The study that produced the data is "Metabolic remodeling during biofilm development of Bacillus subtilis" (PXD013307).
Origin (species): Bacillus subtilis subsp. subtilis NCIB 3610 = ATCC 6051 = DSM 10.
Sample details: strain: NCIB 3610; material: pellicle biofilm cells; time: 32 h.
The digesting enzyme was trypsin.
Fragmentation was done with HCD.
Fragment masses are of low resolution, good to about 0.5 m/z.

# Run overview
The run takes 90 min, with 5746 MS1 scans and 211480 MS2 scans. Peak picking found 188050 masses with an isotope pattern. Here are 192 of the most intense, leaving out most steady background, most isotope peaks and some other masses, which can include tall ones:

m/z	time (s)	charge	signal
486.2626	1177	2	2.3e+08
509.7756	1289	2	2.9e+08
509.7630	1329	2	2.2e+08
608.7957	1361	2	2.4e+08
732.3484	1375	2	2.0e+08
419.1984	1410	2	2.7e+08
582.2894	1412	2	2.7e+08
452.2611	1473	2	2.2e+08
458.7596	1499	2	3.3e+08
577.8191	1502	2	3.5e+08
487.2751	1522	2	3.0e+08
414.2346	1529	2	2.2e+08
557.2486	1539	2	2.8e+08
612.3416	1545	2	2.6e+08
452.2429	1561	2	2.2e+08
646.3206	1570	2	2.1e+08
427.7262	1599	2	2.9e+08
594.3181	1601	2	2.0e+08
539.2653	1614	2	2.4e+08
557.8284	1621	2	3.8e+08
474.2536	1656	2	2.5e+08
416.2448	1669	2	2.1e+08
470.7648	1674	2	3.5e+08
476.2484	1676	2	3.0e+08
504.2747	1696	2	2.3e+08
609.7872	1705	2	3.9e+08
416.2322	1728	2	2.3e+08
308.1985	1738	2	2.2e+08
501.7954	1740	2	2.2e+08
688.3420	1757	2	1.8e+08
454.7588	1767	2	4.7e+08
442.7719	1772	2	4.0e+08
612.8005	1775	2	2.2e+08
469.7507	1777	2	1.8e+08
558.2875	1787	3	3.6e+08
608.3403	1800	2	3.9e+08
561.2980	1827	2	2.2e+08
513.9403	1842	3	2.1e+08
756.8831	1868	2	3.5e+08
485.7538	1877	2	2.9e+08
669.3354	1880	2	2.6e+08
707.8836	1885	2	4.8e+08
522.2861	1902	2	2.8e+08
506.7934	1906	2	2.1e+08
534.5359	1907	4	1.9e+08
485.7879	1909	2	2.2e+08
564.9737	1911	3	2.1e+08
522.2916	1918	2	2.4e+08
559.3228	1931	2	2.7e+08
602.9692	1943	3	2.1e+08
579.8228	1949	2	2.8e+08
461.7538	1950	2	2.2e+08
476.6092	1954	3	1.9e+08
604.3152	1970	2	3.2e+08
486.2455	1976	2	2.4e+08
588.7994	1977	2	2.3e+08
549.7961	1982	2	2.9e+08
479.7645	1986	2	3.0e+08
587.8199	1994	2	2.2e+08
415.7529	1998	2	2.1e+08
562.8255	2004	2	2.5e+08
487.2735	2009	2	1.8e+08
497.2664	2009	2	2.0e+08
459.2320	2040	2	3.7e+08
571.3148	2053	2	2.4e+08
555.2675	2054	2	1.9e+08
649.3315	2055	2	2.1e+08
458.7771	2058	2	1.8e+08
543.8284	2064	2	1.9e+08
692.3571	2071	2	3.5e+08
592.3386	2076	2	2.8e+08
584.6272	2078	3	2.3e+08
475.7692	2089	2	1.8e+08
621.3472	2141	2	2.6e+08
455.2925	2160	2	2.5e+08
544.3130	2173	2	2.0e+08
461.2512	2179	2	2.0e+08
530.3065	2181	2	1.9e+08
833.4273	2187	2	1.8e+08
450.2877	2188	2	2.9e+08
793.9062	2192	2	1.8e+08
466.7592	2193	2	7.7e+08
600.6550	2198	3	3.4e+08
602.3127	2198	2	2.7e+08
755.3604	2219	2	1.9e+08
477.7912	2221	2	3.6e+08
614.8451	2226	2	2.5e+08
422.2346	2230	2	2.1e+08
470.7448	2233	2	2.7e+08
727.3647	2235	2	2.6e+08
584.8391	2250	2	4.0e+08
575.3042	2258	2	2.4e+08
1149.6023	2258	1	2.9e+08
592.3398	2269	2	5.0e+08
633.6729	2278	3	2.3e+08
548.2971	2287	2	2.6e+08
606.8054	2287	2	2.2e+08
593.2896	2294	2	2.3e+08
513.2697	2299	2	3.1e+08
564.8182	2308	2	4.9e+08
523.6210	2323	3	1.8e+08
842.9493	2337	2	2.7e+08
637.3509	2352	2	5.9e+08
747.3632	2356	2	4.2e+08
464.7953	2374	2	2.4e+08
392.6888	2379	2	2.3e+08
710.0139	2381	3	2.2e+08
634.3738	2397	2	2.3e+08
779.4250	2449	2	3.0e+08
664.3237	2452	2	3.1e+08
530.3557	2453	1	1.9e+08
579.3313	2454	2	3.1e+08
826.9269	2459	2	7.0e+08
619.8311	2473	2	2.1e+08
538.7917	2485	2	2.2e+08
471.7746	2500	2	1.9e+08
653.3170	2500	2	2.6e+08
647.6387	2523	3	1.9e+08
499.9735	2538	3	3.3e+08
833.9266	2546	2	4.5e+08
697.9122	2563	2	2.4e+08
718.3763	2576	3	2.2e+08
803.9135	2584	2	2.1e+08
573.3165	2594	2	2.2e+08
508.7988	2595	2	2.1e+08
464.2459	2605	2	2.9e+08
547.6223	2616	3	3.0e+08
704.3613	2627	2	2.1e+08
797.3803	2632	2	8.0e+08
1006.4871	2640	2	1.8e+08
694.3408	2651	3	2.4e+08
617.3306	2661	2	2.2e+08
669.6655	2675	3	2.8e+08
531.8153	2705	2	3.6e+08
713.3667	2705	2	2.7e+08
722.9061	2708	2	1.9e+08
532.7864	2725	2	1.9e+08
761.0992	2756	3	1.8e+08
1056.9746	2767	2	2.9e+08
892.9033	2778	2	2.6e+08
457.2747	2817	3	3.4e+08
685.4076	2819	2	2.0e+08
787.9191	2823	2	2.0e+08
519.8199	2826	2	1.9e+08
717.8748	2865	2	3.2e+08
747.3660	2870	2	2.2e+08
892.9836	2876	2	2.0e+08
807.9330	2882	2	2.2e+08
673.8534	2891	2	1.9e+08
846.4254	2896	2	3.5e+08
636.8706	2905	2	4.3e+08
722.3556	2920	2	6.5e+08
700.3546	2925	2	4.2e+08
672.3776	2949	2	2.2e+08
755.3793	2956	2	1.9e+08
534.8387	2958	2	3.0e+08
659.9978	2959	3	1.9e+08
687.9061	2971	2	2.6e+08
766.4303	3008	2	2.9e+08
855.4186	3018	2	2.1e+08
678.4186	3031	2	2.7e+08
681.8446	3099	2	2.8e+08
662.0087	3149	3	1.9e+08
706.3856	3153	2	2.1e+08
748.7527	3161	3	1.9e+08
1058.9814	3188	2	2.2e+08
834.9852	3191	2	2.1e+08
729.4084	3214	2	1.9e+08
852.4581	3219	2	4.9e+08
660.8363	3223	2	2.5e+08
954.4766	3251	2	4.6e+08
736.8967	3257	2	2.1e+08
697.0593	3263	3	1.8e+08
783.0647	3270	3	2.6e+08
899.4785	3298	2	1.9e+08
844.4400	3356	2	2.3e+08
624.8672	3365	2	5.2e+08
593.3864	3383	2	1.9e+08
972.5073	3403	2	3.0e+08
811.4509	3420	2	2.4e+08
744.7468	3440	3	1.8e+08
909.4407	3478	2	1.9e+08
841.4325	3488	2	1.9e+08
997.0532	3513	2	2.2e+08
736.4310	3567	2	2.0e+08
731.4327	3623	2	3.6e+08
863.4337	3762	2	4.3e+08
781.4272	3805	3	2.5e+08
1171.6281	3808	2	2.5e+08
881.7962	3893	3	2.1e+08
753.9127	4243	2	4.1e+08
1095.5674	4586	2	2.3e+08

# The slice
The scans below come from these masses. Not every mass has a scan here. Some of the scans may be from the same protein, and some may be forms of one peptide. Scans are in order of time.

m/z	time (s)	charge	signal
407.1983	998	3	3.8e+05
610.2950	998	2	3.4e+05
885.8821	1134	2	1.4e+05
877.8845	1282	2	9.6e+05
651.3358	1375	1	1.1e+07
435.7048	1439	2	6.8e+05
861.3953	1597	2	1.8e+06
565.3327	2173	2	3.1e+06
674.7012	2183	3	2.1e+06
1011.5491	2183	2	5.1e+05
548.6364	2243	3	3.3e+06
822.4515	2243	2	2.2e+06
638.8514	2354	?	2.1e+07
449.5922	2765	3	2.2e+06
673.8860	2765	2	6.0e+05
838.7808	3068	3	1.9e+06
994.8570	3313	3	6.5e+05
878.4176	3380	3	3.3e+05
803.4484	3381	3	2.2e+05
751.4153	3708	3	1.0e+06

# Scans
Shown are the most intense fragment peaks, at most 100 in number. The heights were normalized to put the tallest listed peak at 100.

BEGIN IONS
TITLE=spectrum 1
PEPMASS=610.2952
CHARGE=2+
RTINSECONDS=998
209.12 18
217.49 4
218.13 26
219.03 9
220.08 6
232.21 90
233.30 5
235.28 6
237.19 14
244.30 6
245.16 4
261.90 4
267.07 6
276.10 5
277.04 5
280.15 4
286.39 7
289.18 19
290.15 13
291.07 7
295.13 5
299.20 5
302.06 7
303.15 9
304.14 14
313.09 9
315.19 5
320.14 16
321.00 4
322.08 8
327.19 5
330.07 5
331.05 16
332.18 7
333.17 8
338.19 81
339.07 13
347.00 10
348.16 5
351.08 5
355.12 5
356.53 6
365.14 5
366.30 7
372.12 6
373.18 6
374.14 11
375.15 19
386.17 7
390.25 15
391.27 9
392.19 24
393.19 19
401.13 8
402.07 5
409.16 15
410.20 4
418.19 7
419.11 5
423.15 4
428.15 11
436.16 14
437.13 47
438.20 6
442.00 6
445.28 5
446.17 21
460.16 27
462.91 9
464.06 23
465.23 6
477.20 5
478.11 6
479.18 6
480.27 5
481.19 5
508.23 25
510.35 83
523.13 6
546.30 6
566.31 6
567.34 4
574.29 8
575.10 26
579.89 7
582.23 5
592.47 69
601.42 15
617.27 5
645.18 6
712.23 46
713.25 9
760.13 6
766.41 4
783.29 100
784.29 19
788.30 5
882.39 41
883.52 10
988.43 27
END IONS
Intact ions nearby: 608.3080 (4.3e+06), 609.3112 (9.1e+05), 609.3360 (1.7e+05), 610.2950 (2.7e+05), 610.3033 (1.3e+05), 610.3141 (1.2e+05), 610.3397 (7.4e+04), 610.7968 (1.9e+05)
Assignments:
y2 232.21
y3 347.00
y4 460.16
y6 712.23
y7 783.29
y7²⁺ 392.19
y8 882.39
y9²⁺ 510.35
b3 338.19
b4 437.13
b5 508.23
b6 645.18
b9 988.43
y3-NH3 330.07
b3-H2O 320.14
a4 409.16
a6 617.27
y5 or y10²⁺ 575.10
parent-H2O²⁺ 601.42
b4 isotope 438.20
y6 isotope 713.25
y7 isotope 784.29
y8 isotope 883.52
Best hit: AEHVAHDLDGR
Confidence: very high
Runners-up: nothing close

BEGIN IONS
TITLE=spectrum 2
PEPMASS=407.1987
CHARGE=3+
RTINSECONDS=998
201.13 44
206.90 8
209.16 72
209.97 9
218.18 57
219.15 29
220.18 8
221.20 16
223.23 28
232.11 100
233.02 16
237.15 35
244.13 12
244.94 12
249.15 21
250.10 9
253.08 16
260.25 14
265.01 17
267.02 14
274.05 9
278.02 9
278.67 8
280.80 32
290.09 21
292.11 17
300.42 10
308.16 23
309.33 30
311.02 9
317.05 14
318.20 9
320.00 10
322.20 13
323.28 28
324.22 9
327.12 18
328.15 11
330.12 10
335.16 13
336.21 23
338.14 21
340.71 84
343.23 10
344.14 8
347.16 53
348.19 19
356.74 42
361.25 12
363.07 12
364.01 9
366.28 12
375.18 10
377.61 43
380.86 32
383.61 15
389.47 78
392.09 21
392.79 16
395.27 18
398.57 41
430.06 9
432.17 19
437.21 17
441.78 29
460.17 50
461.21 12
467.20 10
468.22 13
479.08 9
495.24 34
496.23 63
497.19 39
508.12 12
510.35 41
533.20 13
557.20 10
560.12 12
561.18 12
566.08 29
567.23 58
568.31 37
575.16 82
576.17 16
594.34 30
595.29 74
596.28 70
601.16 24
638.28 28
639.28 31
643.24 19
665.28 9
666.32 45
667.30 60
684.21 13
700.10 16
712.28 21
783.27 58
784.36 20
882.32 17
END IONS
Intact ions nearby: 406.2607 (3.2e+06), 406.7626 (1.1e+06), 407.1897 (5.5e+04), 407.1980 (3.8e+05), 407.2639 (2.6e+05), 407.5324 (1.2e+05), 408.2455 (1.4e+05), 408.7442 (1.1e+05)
The same neutral mass as scan 1, at another charge and at about the same time. Recurring here: scan 1's y2, y3, y4, y6, y7, y7²⁺, y8 and y9²⁺.
Assignments:
y2 232.11
y3 347.16
y4 460.17
y6 712.28
y6²⁺ 356.74
y7 783.27
y7²⁺ 392.09
y8 882.32
y8²⁺ 441.78
y9²⁺ 510.35
y9³⁺ 340.71
b2 201.13
b3 338.14
b5 508.12
b6²⁺ 323.28
b7²⁺ 380.86
y3-NH3 or b9³⁺ 330.12
b4 or b8²⁺ 437.21
y5 or y10²⁺ 575.16
y4 isotope 461.21
y7 isotope 784.36
Best hit: AEHVAHDLDGR
Confidence: very high
Runners-up: nothing close

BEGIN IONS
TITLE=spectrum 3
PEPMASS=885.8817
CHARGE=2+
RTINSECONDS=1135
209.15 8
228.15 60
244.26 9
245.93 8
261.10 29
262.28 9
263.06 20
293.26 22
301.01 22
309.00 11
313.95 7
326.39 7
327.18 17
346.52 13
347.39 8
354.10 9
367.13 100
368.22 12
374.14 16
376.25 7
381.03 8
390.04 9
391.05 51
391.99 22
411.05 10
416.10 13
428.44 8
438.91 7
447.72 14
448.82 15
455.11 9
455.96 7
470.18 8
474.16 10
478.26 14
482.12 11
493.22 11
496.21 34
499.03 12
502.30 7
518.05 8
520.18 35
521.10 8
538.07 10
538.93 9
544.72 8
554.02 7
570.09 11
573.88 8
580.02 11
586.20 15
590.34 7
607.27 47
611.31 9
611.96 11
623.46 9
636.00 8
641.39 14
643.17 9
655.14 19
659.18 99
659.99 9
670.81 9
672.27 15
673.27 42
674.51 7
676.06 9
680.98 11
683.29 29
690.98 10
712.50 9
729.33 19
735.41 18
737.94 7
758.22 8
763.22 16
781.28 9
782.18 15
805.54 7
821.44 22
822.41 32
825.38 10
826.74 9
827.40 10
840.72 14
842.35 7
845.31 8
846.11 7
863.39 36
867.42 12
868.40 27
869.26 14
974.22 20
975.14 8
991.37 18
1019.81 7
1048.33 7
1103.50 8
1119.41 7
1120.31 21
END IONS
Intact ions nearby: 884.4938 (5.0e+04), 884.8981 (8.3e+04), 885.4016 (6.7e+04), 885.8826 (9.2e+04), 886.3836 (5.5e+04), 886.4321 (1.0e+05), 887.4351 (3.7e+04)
Assignments:
y2 261.10
y4 520.18
y5 607.27
y6 735.41
y7 863.39
y8 991.37
y8²⁺ 496.21
y9 1119.41
y11²⁺ 690.98
b2 263.06
b3 391.05
b4 538.07
y4-H2O 502.30
y5-NH3 590.34
y7-H2O 845.31
b6-NH3 763.22
y3-H2O or b3-NH3 374.14
Best hit: M(+15.99)DQFNQQQQSQMNK
Confidence: very high
Runners-up: nothing close

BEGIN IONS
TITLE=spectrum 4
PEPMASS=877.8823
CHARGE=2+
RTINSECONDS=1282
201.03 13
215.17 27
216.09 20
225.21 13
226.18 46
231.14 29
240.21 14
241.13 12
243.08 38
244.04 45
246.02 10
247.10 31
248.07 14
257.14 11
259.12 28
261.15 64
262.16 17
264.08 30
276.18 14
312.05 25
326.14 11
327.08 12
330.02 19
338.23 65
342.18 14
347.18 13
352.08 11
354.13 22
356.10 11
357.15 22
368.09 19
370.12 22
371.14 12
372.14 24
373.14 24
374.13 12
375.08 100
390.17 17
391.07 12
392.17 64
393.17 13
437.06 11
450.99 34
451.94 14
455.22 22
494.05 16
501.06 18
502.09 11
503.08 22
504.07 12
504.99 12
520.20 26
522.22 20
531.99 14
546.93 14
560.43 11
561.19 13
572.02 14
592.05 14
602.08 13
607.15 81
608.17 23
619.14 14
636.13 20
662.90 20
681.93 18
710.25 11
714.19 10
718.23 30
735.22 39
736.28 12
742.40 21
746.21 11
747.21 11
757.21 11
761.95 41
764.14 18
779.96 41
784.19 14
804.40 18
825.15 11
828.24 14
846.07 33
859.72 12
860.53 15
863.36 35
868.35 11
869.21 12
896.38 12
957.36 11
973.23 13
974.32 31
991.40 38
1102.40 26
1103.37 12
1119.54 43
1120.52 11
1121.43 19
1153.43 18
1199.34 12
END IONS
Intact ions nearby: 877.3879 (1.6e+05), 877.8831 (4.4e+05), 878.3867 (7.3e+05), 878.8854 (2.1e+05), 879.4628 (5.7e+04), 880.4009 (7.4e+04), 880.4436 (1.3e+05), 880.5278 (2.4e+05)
Relative to scan 3, this peptide measures about 16.00 Da lighter. Recurring here: that scan's y2, y4, y5, y6, y7, y8 and y9. Moved by the same mass: scan 3's b2 to 247.10, b3 to 375.08, b4 to 522.22.
Assignments:
y2 261.15
y3 392.17
y4 520.20
y5 607.15
y6 735.22
y7 863.36
y8 991.40
y9 1119.54
y9²⁺ 560.43
b2 247.10
b3 375.08
b4 522.22
b5 636.13
b6 764.14
y2-H2O 243.08
y2-NH3 244.04
y6-NH3 718.23
y9-NH3 1102.40
b3-H2O 357.15
b5-NH3 619.14
b6-H2O 746.21
b6-NH3 747.21
a3 347.18
y3 isotope 393.17
y9-NH3 isotope 1103.37
y9 isotope 1120.52
Best hit: MDQFNQQQQSQMNK
Confidence: very high
Runners-up: nothing close

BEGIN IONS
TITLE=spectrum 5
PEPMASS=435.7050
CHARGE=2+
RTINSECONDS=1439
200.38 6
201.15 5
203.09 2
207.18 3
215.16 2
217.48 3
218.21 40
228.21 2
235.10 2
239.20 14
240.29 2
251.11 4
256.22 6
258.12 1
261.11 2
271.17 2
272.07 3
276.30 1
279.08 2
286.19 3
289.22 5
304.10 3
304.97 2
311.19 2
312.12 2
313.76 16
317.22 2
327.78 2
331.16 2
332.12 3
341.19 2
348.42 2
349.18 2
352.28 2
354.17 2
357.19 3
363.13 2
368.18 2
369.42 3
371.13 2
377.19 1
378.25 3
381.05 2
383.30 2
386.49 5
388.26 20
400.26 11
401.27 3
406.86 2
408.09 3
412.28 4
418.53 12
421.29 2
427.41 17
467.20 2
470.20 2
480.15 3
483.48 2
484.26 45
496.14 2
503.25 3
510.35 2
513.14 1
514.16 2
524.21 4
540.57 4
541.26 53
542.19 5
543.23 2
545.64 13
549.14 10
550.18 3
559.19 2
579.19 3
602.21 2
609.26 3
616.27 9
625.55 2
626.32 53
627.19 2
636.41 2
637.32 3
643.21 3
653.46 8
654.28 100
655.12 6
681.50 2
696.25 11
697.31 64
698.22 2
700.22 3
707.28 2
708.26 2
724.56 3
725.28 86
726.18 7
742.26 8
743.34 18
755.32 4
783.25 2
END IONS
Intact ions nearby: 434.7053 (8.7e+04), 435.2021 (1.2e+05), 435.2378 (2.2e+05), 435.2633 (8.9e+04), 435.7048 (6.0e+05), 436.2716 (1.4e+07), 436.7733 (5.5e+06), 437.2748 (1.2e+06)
Assignments:
y2 218.21
y3 289.22
y4 418.53
y5 549.14
y6 696.25
b6 653.46
y4-H2O 400.26
b3-H2O 304.10
y5 isotope 550.18
Best hit: SSFMEAAK
Confidence: high
Runners-up: nothing close

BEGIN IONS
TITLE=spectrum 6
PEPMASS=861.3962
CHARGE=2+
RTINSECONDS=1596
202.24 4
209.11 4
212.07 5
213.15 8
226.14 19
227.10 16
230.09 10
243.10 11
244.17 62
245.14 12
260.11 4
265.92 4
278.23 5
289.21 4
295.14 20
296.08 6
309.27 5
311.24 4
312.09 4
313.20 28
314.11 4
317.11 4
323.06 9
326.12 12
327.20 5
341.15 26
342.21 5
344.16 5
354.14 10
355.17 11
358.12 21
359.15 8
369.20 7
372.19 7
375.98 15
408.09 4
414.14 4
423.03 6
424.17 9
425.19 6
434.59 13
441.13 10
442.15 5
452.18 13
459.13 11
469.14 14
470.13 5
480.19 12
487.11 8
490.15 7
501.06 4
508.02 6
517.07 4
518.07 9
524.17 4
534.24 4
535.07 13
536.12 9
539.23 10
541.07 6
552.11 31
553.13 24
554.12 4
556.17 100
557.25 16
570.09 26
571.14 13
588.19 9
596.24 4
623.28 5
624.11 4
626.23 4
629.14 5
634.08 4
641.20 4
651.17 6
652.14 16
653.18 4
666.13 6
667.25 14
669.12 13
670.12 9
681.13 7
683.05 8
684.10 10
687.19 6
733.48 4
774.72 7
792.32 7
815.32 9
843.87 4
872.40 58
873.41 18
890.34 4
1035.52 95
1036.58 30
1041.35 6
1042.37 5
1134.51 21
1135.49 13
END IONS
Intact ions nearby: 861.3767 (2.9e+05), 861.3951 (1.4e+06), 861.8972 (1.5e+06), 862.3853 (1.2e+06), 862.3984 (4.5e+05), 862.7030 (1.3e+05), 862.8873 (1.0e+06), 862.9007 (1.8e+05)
Assignments:
y2 244.17
y3 372.19
y5 556.17
y7 815.32
y8 872.40
y9 1035.52
y10 1134.51
b4 487.11
b5 588.19
b6 687.19
y2-H2O 226.14
y3-H2O 354.14
y3-NH3 355.17
y5-NH3 539.23
b3-H2O 341.15
b4-H2O 469.14
b5-H2O 570.09
b8-NH3 890.34
a4 or y4 459.13
y5 isotope 557.25
y8 isotope 873.41
y9 isotope 1036.58
y10 isotope 1135.49
Best hit: EDNQTVYGMQPSQPK
Confidence: very high
Runners-up: nothing close

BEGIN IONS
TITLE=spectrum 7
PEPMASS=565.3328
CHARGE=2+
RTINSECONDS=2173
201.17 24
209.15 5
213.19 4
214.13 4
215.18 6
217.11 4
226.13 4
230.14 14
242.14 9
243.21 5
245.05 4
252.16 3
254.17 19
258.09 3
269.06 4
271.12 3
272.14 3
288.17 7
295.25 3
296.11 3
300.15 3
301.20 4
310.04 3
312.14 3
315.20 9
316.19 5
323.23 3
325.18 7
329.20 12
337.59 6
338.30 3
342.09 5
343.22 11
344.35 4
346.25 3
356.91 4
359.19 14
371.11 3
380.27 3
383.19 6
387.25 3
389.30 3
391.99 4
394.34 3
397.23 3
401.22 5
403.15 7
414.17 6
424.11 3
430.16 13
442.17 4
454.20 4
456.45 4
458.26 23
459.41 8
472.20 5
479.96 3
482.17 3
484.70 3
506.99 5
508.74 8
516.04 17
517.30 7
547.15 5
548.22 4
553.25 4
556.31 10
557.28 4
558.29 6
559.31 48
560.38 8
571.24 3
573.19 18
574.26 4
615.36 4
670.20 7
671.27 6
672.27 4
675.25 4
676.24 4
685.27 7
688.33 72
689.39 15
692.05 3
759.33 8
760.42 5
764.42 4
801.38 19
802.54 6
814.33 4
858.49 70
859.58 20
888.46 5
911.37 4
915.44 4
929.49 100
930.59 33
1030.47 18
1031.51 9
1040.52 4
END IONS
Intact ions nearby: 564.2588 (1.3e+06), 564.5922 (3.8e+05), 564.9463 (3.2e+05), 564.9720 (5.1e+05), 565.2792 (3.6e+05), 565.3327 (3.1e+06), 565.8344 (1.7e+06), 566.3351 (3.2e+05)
Assignments:
y2 288.17
y3 359.19
y4 458.26
y5 559.31
y6 688.33
y7 801.38
y8 858.49
y9 929.49
y10 1030.47
y10²⁺ 516.04
b2 201.17
b4 329.20
b5 442.17
b6 571.24
b3-H2O 254.17
b6-H2O 553.25
a4 301.20
parent-H2O²⁺ 556.31
y4 isotope 459.41
y5 isotope 560.38
y6 isotope 689.39
y7 isotope 802.54
y8 isotope 859.58
y9 isotope 930.59
y10 isotope 1031.51
Best hit: VTAGLETVAIR
Confidence: very high
Runners-up: nothing close

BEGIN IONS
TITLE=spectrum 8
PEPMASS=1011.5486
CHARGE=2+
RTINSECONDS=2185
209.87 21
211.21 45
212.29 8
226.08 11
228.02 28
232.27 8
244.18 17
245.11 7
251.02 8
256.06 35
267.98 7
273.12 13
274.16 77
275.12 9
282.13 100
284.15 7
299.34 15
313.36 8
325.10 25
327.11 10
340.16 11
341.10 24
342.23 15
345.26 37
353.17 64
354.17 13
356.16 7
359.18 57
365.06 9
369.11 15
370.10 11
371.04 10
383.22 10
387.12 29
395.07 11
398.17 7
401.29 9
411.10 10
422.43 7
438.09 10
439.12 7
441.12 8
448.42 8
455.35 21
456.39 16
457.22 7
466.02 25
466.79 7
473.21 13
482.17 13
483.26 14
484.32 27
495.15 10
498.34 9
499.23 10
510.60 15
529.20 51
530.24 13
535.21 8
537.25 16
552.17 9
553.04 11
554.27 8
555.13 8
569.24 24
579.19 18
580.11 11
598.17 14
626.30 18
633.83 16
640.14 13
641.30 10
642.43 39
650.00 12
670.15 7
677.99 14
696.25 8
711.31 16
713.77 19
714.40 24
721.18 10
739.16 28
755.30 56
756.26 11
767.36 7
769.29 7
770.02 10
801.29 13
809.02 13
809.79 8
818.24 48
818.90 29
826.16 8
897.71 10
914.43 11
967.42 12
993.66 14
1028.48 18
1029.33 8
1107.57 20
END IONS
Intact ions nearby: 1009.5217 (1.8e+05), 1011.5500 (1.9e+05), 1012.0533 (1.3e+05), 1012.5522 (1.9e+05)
Assignments:
y3 345.26
y5 529.20
y7 714.40
y8 801.29
y9 914.43
y10 1028.48
y13²⁺ 642.43
y14²⁺ 677.99
y16²⁺ 770.02
b3 274.16
b4 387.12
b5 484.32
y7-H2O 696.25
b3-H2O 256.06
b4-H2O 369.11
b6-H2O 579.19
a4 359.18
a6 569.24
a8 711.31
y17²⁺ or b9-H2O 818.24
y5 isotope 530.24
y10 isotope 1029.33
Best hit: ESGLPIAAPSANLSGKPSPTK
Confidence: very high
Runners-up: nothing close

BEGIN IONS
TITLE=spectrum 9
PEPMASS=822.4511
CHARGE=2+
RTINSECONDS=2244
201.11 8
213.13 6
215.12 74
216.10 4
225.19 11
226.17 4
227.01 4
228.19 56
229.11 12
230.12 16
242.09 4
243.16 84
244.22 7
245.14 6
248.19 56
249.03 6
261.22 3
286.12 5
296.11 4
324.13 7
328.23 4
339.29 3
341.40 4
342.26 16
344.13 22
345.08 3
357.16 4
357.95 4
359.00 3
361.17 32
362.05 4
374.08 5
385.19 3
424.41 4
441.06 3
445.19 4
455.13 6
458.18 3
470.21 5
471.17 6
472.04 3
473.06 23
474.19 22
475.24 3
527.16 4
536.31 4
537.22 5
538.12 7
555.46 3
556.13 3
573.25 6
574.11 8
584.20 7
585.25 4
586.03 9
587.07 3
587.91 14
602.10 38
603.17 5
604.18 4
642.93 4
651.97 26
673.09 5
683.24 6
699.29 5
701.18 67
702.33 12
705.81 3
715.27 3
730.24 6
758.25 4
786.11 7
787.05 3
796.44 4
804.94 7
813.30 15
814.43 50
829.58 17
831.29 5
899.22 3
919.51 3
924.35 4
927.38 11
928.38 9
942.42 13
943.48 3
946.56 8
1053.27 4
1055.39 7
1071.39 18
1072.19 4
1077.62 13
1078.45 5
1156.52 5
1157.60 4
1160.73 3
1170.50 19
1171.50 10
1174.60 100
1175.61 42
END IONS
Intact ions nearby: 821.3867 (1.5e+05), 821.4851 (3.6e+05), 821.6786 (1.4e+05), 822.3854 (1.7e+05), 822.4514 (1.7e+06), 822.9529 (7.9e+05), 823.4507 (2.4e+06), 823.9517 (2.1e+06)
Assignments:
y2 248.19
y3 361.17
y5 573.25
y8 946.56
y9 1077.62
y10 1174.60
y10²⁺ 587.91
y11²⁺ 651.97
y12²⁺ 701.18
b2 243.16
b3 342.26
b4 470.21
b8 942.42
b9 1071.39
b10 1170.50
b10²⁺ 586.03
y2-H2O 230.12
y3-NH3 344.13
y10-H2O 1156.52
b2-H2O 225.19
b3-H2O 324.13
b7-NH3 796.44
b8-H2O 924.35
a2 215.12
y3 isotope 362.05
b8 isotope 943.48
y9 isotope 1078.45
b10 isotope 1171.50
y10 isotope 1175.61
Best hit: EIVKPMDEEVIITK
Confidence: very high
Runners-up: nothing close

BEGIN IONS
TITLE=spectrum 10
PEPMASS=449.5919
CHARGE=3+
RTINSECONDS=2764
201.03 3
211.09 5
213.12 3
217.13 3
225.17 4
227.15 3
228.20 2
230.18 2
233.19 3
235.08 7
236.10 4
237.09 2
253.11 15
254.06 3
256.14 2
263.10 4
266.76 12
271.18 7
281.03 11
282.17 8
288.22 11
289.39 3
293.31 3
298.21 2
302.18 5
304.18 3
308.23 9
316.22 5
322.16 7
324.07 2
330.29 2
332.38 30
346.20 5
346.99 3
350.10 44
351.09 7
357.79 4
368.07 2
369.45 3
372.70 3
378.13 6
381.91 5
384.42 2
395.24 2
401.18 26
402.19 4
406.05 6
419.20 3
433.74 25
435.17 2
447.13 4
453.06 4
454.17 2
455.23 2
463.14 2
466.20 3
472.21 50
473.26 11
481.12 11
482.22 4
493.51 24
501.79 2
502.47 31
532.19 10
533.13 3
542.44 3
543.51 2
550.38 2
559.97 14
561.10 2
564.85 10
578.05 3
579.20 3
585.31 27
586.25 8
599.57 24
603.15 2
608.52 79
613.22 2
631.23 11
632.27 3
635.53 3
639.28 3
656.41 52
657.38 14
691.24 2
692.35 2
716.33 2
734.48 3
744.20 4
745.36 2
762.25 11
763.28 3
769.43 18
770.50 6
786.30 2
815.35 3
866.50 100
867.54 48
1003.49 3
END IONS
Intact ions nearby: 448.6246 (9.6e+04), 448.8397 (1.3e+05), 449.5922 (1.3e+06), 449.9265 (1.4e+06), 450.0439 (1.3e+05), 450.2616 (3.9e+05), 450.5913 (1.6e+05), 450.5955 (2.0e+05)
Assignments:
y2 288.22
y3 401.18
y4 472.21
y5 585.31
y6 656.41
y7 769.43
y8 866.50
y8²⁺ 433.74
y9 1003.49
y9²⁺ 502.47
y10²⁺ 559.97
y11²⁺ 608.52
b4 481.12
b6 691.24
b7 762.25
y3 isotope 402.19
y4 isotope 473.26
b4 isotope 482.22
y5 isotope 586.25
y6 isotope 657.38
b7 isotope 763.28
y7 isotope 770.50
y8 isotope 867.54
Best hit: MPDHPLALALIR
Confidence: very high
Runners-up: nothing close

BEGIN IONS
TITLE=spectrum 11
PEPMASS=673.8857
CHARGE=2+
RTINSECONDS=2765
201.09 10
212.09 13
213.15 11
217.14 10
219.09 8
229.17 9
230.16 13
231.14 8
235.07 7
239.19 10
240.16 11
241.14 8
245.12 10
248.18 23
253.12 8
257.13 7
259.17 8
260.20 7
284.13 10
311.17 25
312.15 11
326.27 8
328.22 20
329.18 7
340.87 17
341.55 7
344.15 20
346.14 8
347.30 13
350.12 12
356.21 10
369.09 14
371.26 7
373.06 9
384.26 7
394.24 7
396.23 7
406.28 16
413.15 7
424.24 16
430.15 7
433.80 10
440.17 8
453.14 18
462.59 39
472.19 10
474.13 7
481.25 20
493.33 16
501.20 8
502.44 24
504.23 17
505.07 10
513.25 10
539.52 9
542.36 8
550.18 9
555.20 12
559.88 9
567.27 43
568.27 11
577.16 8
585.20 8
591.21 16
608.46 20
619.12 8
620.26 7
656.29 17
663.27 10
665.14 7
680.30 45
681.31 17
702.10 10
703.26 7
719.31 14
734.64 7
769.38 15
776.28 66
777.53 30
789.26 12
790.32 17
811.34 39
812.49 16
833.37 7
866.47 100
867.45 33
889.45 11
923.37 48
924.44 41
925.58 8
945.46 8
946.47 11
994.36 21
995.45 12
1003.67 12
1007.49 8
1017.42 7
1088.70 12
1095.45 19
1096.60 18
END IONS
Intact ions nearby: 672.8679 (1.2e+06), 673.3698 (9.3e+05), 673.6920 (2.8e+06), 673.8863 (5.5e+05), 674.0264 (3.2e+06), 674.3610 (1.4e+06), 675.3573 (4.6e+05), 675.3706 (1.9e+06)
Same neutral mass as scan 10, in a different charge state and at about the same time. Shared peaks include that scan's y5, y6, y7, y8, y8²⁺, y9, y9²⁺ and y11²⁺.
Assignments:
y4 472.19
y5 585.20
y6 656.29
y7 769.38
y8 866.47
y8²⁺ 433.80
y9 1003.67
y9²⁺ 502.44
y11²⁺ 608.46
b2 229.17
b3 344.15
b4 481.25
b9 946.47
y3-NH3 384.26
y5-H2O 567.27
a2 201.09
a4 453.14
a5 550.18
y5-H2O isotope 568.27
y8 isotope 867.45
Best hit: MPDHPLALALIR
Confidence: very high
Runners-up: nothing close

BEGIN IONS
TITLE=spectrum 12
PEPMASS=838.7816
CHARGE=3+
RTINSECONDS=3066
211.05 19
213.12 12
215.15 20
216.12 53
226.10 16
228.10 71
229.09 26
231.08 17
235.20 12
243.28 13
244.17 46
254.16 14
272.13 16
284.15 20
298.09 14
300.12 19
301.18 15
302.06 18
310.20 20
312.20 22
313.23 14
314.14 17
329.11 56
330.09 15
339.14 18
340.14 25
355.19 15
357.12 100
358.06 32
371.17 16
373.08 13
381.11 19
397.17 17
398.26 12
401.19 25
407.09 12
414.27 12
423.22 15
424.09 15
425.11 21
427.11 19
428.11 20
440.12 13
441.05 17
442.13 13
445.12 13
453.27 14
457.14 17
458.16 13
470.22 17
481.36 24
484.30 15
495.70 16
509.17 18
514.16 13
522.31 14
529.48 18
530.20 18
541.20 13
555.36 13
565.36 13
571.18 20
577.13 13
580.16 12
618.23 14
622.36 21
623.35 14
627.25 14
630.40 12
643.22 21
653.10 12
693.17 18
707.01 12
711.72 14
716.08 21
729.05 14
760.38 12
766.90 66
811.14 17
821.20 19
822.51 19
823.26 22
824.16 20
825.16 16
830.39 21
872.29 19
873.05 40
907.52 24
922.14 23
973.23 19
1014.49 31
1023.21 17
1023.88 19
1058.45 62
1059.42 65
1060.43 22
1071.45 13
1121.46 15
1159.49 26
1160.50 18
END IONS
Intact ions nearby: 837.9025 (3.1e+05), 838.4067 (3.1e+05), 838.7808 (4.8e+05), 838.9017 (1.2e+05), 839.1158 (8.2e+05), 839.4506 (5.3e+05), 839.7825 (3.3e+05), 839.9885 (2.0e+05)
Assignments:
y5 565.36
y9 1058.45
y10 1159.49
y13²⁺ 716.08
y17²⁺ 922.14
y19²⁺ 1023.21
b2 228.10
b3 357.12
b4 470.22
b14²⁺ 729.05
b3-H2O 339.14
a3 329.11
b5 or b11²⁺ 571.18
b3 isotope 358.06
y10 isotope 1160.50
Best hit: LNEITTVVITGLTTPHC(+57.02)VSTTTR
Confidence: very high
Runners-up: nothing close

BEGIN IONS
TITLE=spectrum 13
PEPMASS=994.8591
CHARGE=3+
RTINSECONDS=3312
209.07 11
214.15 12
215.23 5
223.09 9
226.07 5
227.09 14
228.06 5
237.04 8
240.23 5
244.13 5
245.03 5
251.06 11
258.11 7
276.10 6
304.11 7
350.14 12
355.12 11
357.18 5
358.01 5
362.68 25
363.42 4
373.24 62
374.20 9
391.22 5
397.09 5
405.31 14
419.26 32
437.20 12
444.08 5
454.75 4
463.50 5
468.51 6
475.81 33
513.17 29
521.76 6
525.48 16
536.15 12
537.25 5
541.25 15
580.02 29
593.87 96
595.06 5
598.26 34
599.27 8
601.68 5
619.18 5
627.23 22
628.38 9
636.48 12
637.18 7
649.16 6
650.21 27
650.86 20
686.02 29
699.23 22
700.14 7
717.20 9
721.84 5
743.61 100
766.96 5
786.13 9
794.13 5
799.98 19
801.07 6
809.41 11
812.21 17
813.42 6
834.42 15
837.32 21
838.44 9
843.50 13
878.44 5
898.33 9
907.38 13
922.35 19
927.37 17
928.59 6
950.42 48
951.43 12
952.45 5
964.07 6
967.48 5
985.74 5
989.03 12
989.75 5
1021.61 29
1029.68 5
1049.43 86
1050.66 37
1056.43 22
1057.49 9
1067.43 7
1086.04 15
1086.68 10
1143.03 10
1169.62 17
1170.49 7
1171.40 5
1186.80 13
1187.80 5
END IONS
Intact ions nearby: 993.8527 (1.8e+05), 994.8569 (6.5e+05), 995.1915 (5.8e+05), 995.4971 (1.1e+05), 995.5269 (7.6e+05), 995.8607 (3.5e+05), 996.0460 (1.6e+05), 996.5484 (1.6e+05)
Assignments:
y2 276.10
y3 373.24
y4 444.08
y5 541.25
y6 598.26
y7 699.23
y7²⁺ 350.14
y9 927.37
y10 1056.43
y18²⁺ 967.48
b5 513.17
b6 627.23
b7²⁺ 362.68
b8 837.32
b8²⁺ 419.26
b9 950.42
b9²⁺ 475.81
b10 1049.43
b10²⁺ 525.48
b11²⁺ 593.87
b12²⁺ 650.21
b14²⁺ 743.61
b15²⁺ 799.98
b16²⁺ 843.50
b17²⁺ 907.38
b18²⁺ 964.07
b20²⁺ 1086.04
b21²⁺ 1143.03
y2-H2O 258.11
y3-H2O 355.12
b13²⁺ or b19³⁺ 686.02
parent-H2O³⁺ 989.03
y3 isotope 374.20
y6 isotope 599.27
b6 isotope 628.38
y7 isotope 700.14
b8 isotope 838.44
b9 isotope 951.43
y10 isotope 1057.49
Best hit: GRPSDNPLIVHIADISQLEDLTGPAPEK
Confidence: very high
Runners-up: nothing close

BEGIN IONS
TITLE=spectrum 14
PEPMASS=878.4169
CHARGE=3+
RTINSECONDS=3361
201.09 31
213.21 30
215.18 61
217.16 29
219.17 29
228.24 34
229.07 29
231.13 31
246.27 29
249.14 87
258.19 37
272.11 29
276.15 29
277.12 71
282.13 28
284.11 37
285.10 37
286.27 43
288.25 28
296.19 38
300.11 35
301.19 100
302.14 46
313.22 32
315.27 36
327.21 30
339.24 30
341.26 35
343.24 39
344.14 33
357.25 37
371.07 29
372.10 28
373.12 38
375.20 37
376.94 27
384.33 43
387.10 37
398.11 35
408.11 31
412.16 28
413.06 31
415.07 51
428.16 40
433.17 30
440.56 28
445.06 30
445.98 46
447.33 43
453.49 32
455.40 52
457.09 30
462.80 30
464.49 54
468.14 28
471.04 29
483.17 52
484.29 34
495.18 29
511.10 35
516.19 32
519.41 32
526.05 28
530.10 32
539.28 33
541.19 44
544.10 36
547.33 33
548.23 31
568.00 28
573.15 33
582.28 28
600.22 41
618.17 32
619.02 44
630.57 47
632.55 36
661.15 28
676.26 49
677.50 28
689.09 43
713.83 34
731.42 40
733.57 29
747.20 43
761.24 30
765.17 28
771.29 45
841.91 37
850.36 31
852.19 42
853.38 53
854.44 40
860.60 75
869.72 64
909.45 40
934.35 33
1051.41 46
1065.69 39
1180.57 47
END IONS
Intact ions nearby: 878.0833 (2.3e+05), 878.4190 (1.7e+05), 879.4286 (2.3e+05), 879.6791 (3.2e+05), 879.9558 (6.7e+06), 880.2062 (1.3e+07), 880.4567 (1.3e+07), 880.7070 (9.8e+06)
Assignments: nothing assigned
Best hit: none found

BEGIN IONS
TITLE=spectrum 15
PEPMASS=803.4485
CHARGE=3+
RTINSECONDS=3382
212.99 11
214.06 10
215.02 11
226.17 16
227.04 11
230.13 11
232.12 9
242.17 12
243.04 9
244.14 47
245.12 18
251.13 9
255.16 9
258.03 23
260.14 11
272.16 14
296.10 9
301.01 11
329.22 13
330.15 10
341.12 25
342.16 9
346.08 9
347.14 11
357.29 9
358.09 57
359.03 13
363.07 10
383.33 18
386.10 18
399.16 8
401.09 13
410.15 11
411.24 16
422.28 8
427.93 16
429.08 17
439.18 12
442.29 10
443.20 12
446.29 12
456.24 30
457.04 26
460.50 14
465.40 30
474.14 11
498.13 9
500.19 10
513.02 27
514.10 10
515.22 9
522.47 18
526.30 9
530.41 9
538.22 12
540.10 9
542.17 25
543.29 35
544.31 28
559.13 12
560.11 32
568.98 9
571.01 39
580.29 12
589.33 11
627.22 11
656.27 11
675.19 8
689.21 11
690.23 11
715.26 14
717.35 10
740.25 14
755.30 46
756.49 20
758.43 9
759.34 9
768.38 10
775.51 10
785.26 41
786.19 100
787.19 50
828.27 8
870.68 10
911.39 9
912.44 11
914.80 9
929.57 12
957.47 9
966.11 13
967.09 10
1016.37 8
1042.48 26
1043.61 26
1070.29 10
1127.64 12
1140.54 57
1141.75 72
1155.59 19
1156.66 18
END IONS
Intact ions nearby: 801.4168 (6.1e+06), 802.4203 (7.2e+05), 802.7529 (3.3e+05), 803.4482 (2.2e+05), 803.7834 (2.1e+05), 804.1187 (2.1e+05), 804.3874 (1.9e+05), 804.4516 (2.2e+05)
Assignments:
y2 272.16
y5 543.29
y7 755.30
y10 1140.54
y10²⁺ 571.01
b6 715.26
b6²⁺ 358.09
b8²⁺ 465.40
b9 1042.48
b10 1155.59
y3-H2O 341.12
b8-NH3 912.44
b5-NH3 or y11²⁺ 627.22
b8-H2O or y17²⁺ 911.39
y7 isotope 756.49
Best hit: RFWPGALTLILPC(+57.02)KPDALSPR
Confidence: very high
Runners-up: nothing close

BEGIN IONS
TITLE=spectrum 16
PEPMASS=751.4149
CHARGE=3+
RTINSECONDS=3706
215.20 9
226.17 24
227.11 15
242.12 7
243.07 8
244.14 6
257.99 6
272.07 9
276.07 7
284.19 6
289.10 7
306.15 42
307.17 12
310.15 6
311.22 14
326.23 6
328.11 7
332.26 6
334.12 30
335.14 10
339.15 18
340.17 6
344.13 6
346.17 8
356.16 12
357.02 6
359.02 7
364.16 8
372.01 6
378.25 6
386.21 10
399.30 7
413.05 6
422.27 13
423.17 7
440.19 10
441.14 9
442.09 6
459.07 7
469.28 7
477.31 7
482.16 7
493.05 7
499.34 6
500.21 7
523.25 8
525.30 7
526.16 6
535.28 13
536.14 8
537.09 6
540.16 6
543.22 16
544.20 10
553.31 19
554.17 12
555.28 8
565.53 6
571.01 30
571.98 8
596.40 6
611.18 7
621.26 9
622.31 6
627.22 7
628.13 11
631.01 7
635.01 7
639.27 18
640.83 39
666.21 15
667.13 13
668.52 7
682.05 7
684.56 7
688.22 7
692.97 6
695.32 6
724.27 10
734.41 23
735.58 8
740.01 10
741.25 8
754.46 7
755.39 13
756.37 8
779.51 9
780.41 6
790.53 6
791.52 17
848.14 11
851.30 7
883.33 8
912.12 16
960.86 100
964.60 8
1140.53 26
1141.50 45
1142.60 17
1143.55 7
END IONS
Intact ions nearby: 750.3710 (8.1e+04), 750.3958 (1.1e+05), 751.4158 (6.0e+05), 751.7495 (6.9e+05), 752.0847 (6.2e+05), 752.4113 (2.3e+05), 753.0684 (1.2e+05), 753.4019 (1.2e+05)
Compared with scan 15, the neutral mass is about 156.10 Da lighter. Shared peaks include that scan's y2, y5, y7, y10 and y10²⁺.
Assignments:
y2 272.07
y3 359.02
y5 543.22
y7 755.39
y10 1140.53
y10²⁺ 571.01
y18³⁺ 640.83
b2 334.12
y5-H2O 525.30
a2 306.15
y8 or y16²⁺ 883.33
y7 isotope 756.37
Best hit: FWPGALTLILPC(+57.02)KPDALSPR
Confidence: very high
Runners-up: nothing close

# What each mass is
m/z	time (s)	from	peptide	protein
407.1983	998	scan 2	AEHVAHDLDGR	ywlC
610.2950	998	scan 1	AEHVAHDLDGR	ywlC
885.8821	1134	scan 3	M(+15.99)DQFNQQQQSQMNK	yhcQ
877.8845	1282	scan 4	MDQFNQQQQSQMNK	yhcQ
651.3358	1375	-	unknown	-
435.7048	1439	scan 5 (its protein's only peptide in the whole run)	SSFMEAAK	trpP (rests on one peptide)
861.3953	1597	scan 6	EDNQTVYGMQPSQPK	yhcQ
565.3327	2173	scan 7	VTAGLETVAIR	ywlC
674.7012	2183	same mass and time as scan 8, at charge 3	ESGLPIAAPSANLSGKPSPTK	ywlC
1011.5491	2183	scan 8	ESGLPIAAPSANLSGKPSPTK	ywlC
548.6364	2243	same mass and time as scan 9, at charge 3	EIVKPMDEEVIITK	yrdC
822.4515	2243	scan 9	EIVKPMDEEVIITK	yrdC
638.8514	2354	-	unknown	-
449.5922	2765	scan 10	MPDHPLALALIR	ywlC
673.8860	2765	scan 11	MPDHPLALALIR	ywlC
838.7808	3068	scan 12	LNEITTVVITGLTTPHC(+57.02)VSTTTR	yrdC
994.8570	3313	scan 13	GRPSDNPLIVHIADISQLEDLTGPAPEK	ywlC
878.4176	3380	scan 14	unknown	-
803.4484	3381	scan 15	RFWPGALTLILPC(+57.02)KPDALSPR	ywlC
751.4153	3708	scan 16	FWPGALTLILPC(+57.02)KPDALSPR	ywlC

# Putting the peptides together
- Scans 1, 2, 7, 8, 10, 11, 13, 15 and 16: 7 peptides of Threonylcarbamoyl-AMP synthase (ywlC, P39153). These scans cover residues 62-89 and 96-171 of its 346 residues.
- Scans 3, 4 and 6: 2 peptides of Spore coat protein F-like protein YhcQ (yhcQ, P54601). These scans cover residues 1-14 and 97-111 of its 217 residues.
- Scans 9 and 12: 2 peptides of Uncharacterized isochorismatase family protein YrdC (yrdC, O07081). These scans cover residues 72-85 and 102-124 of its 187 residues.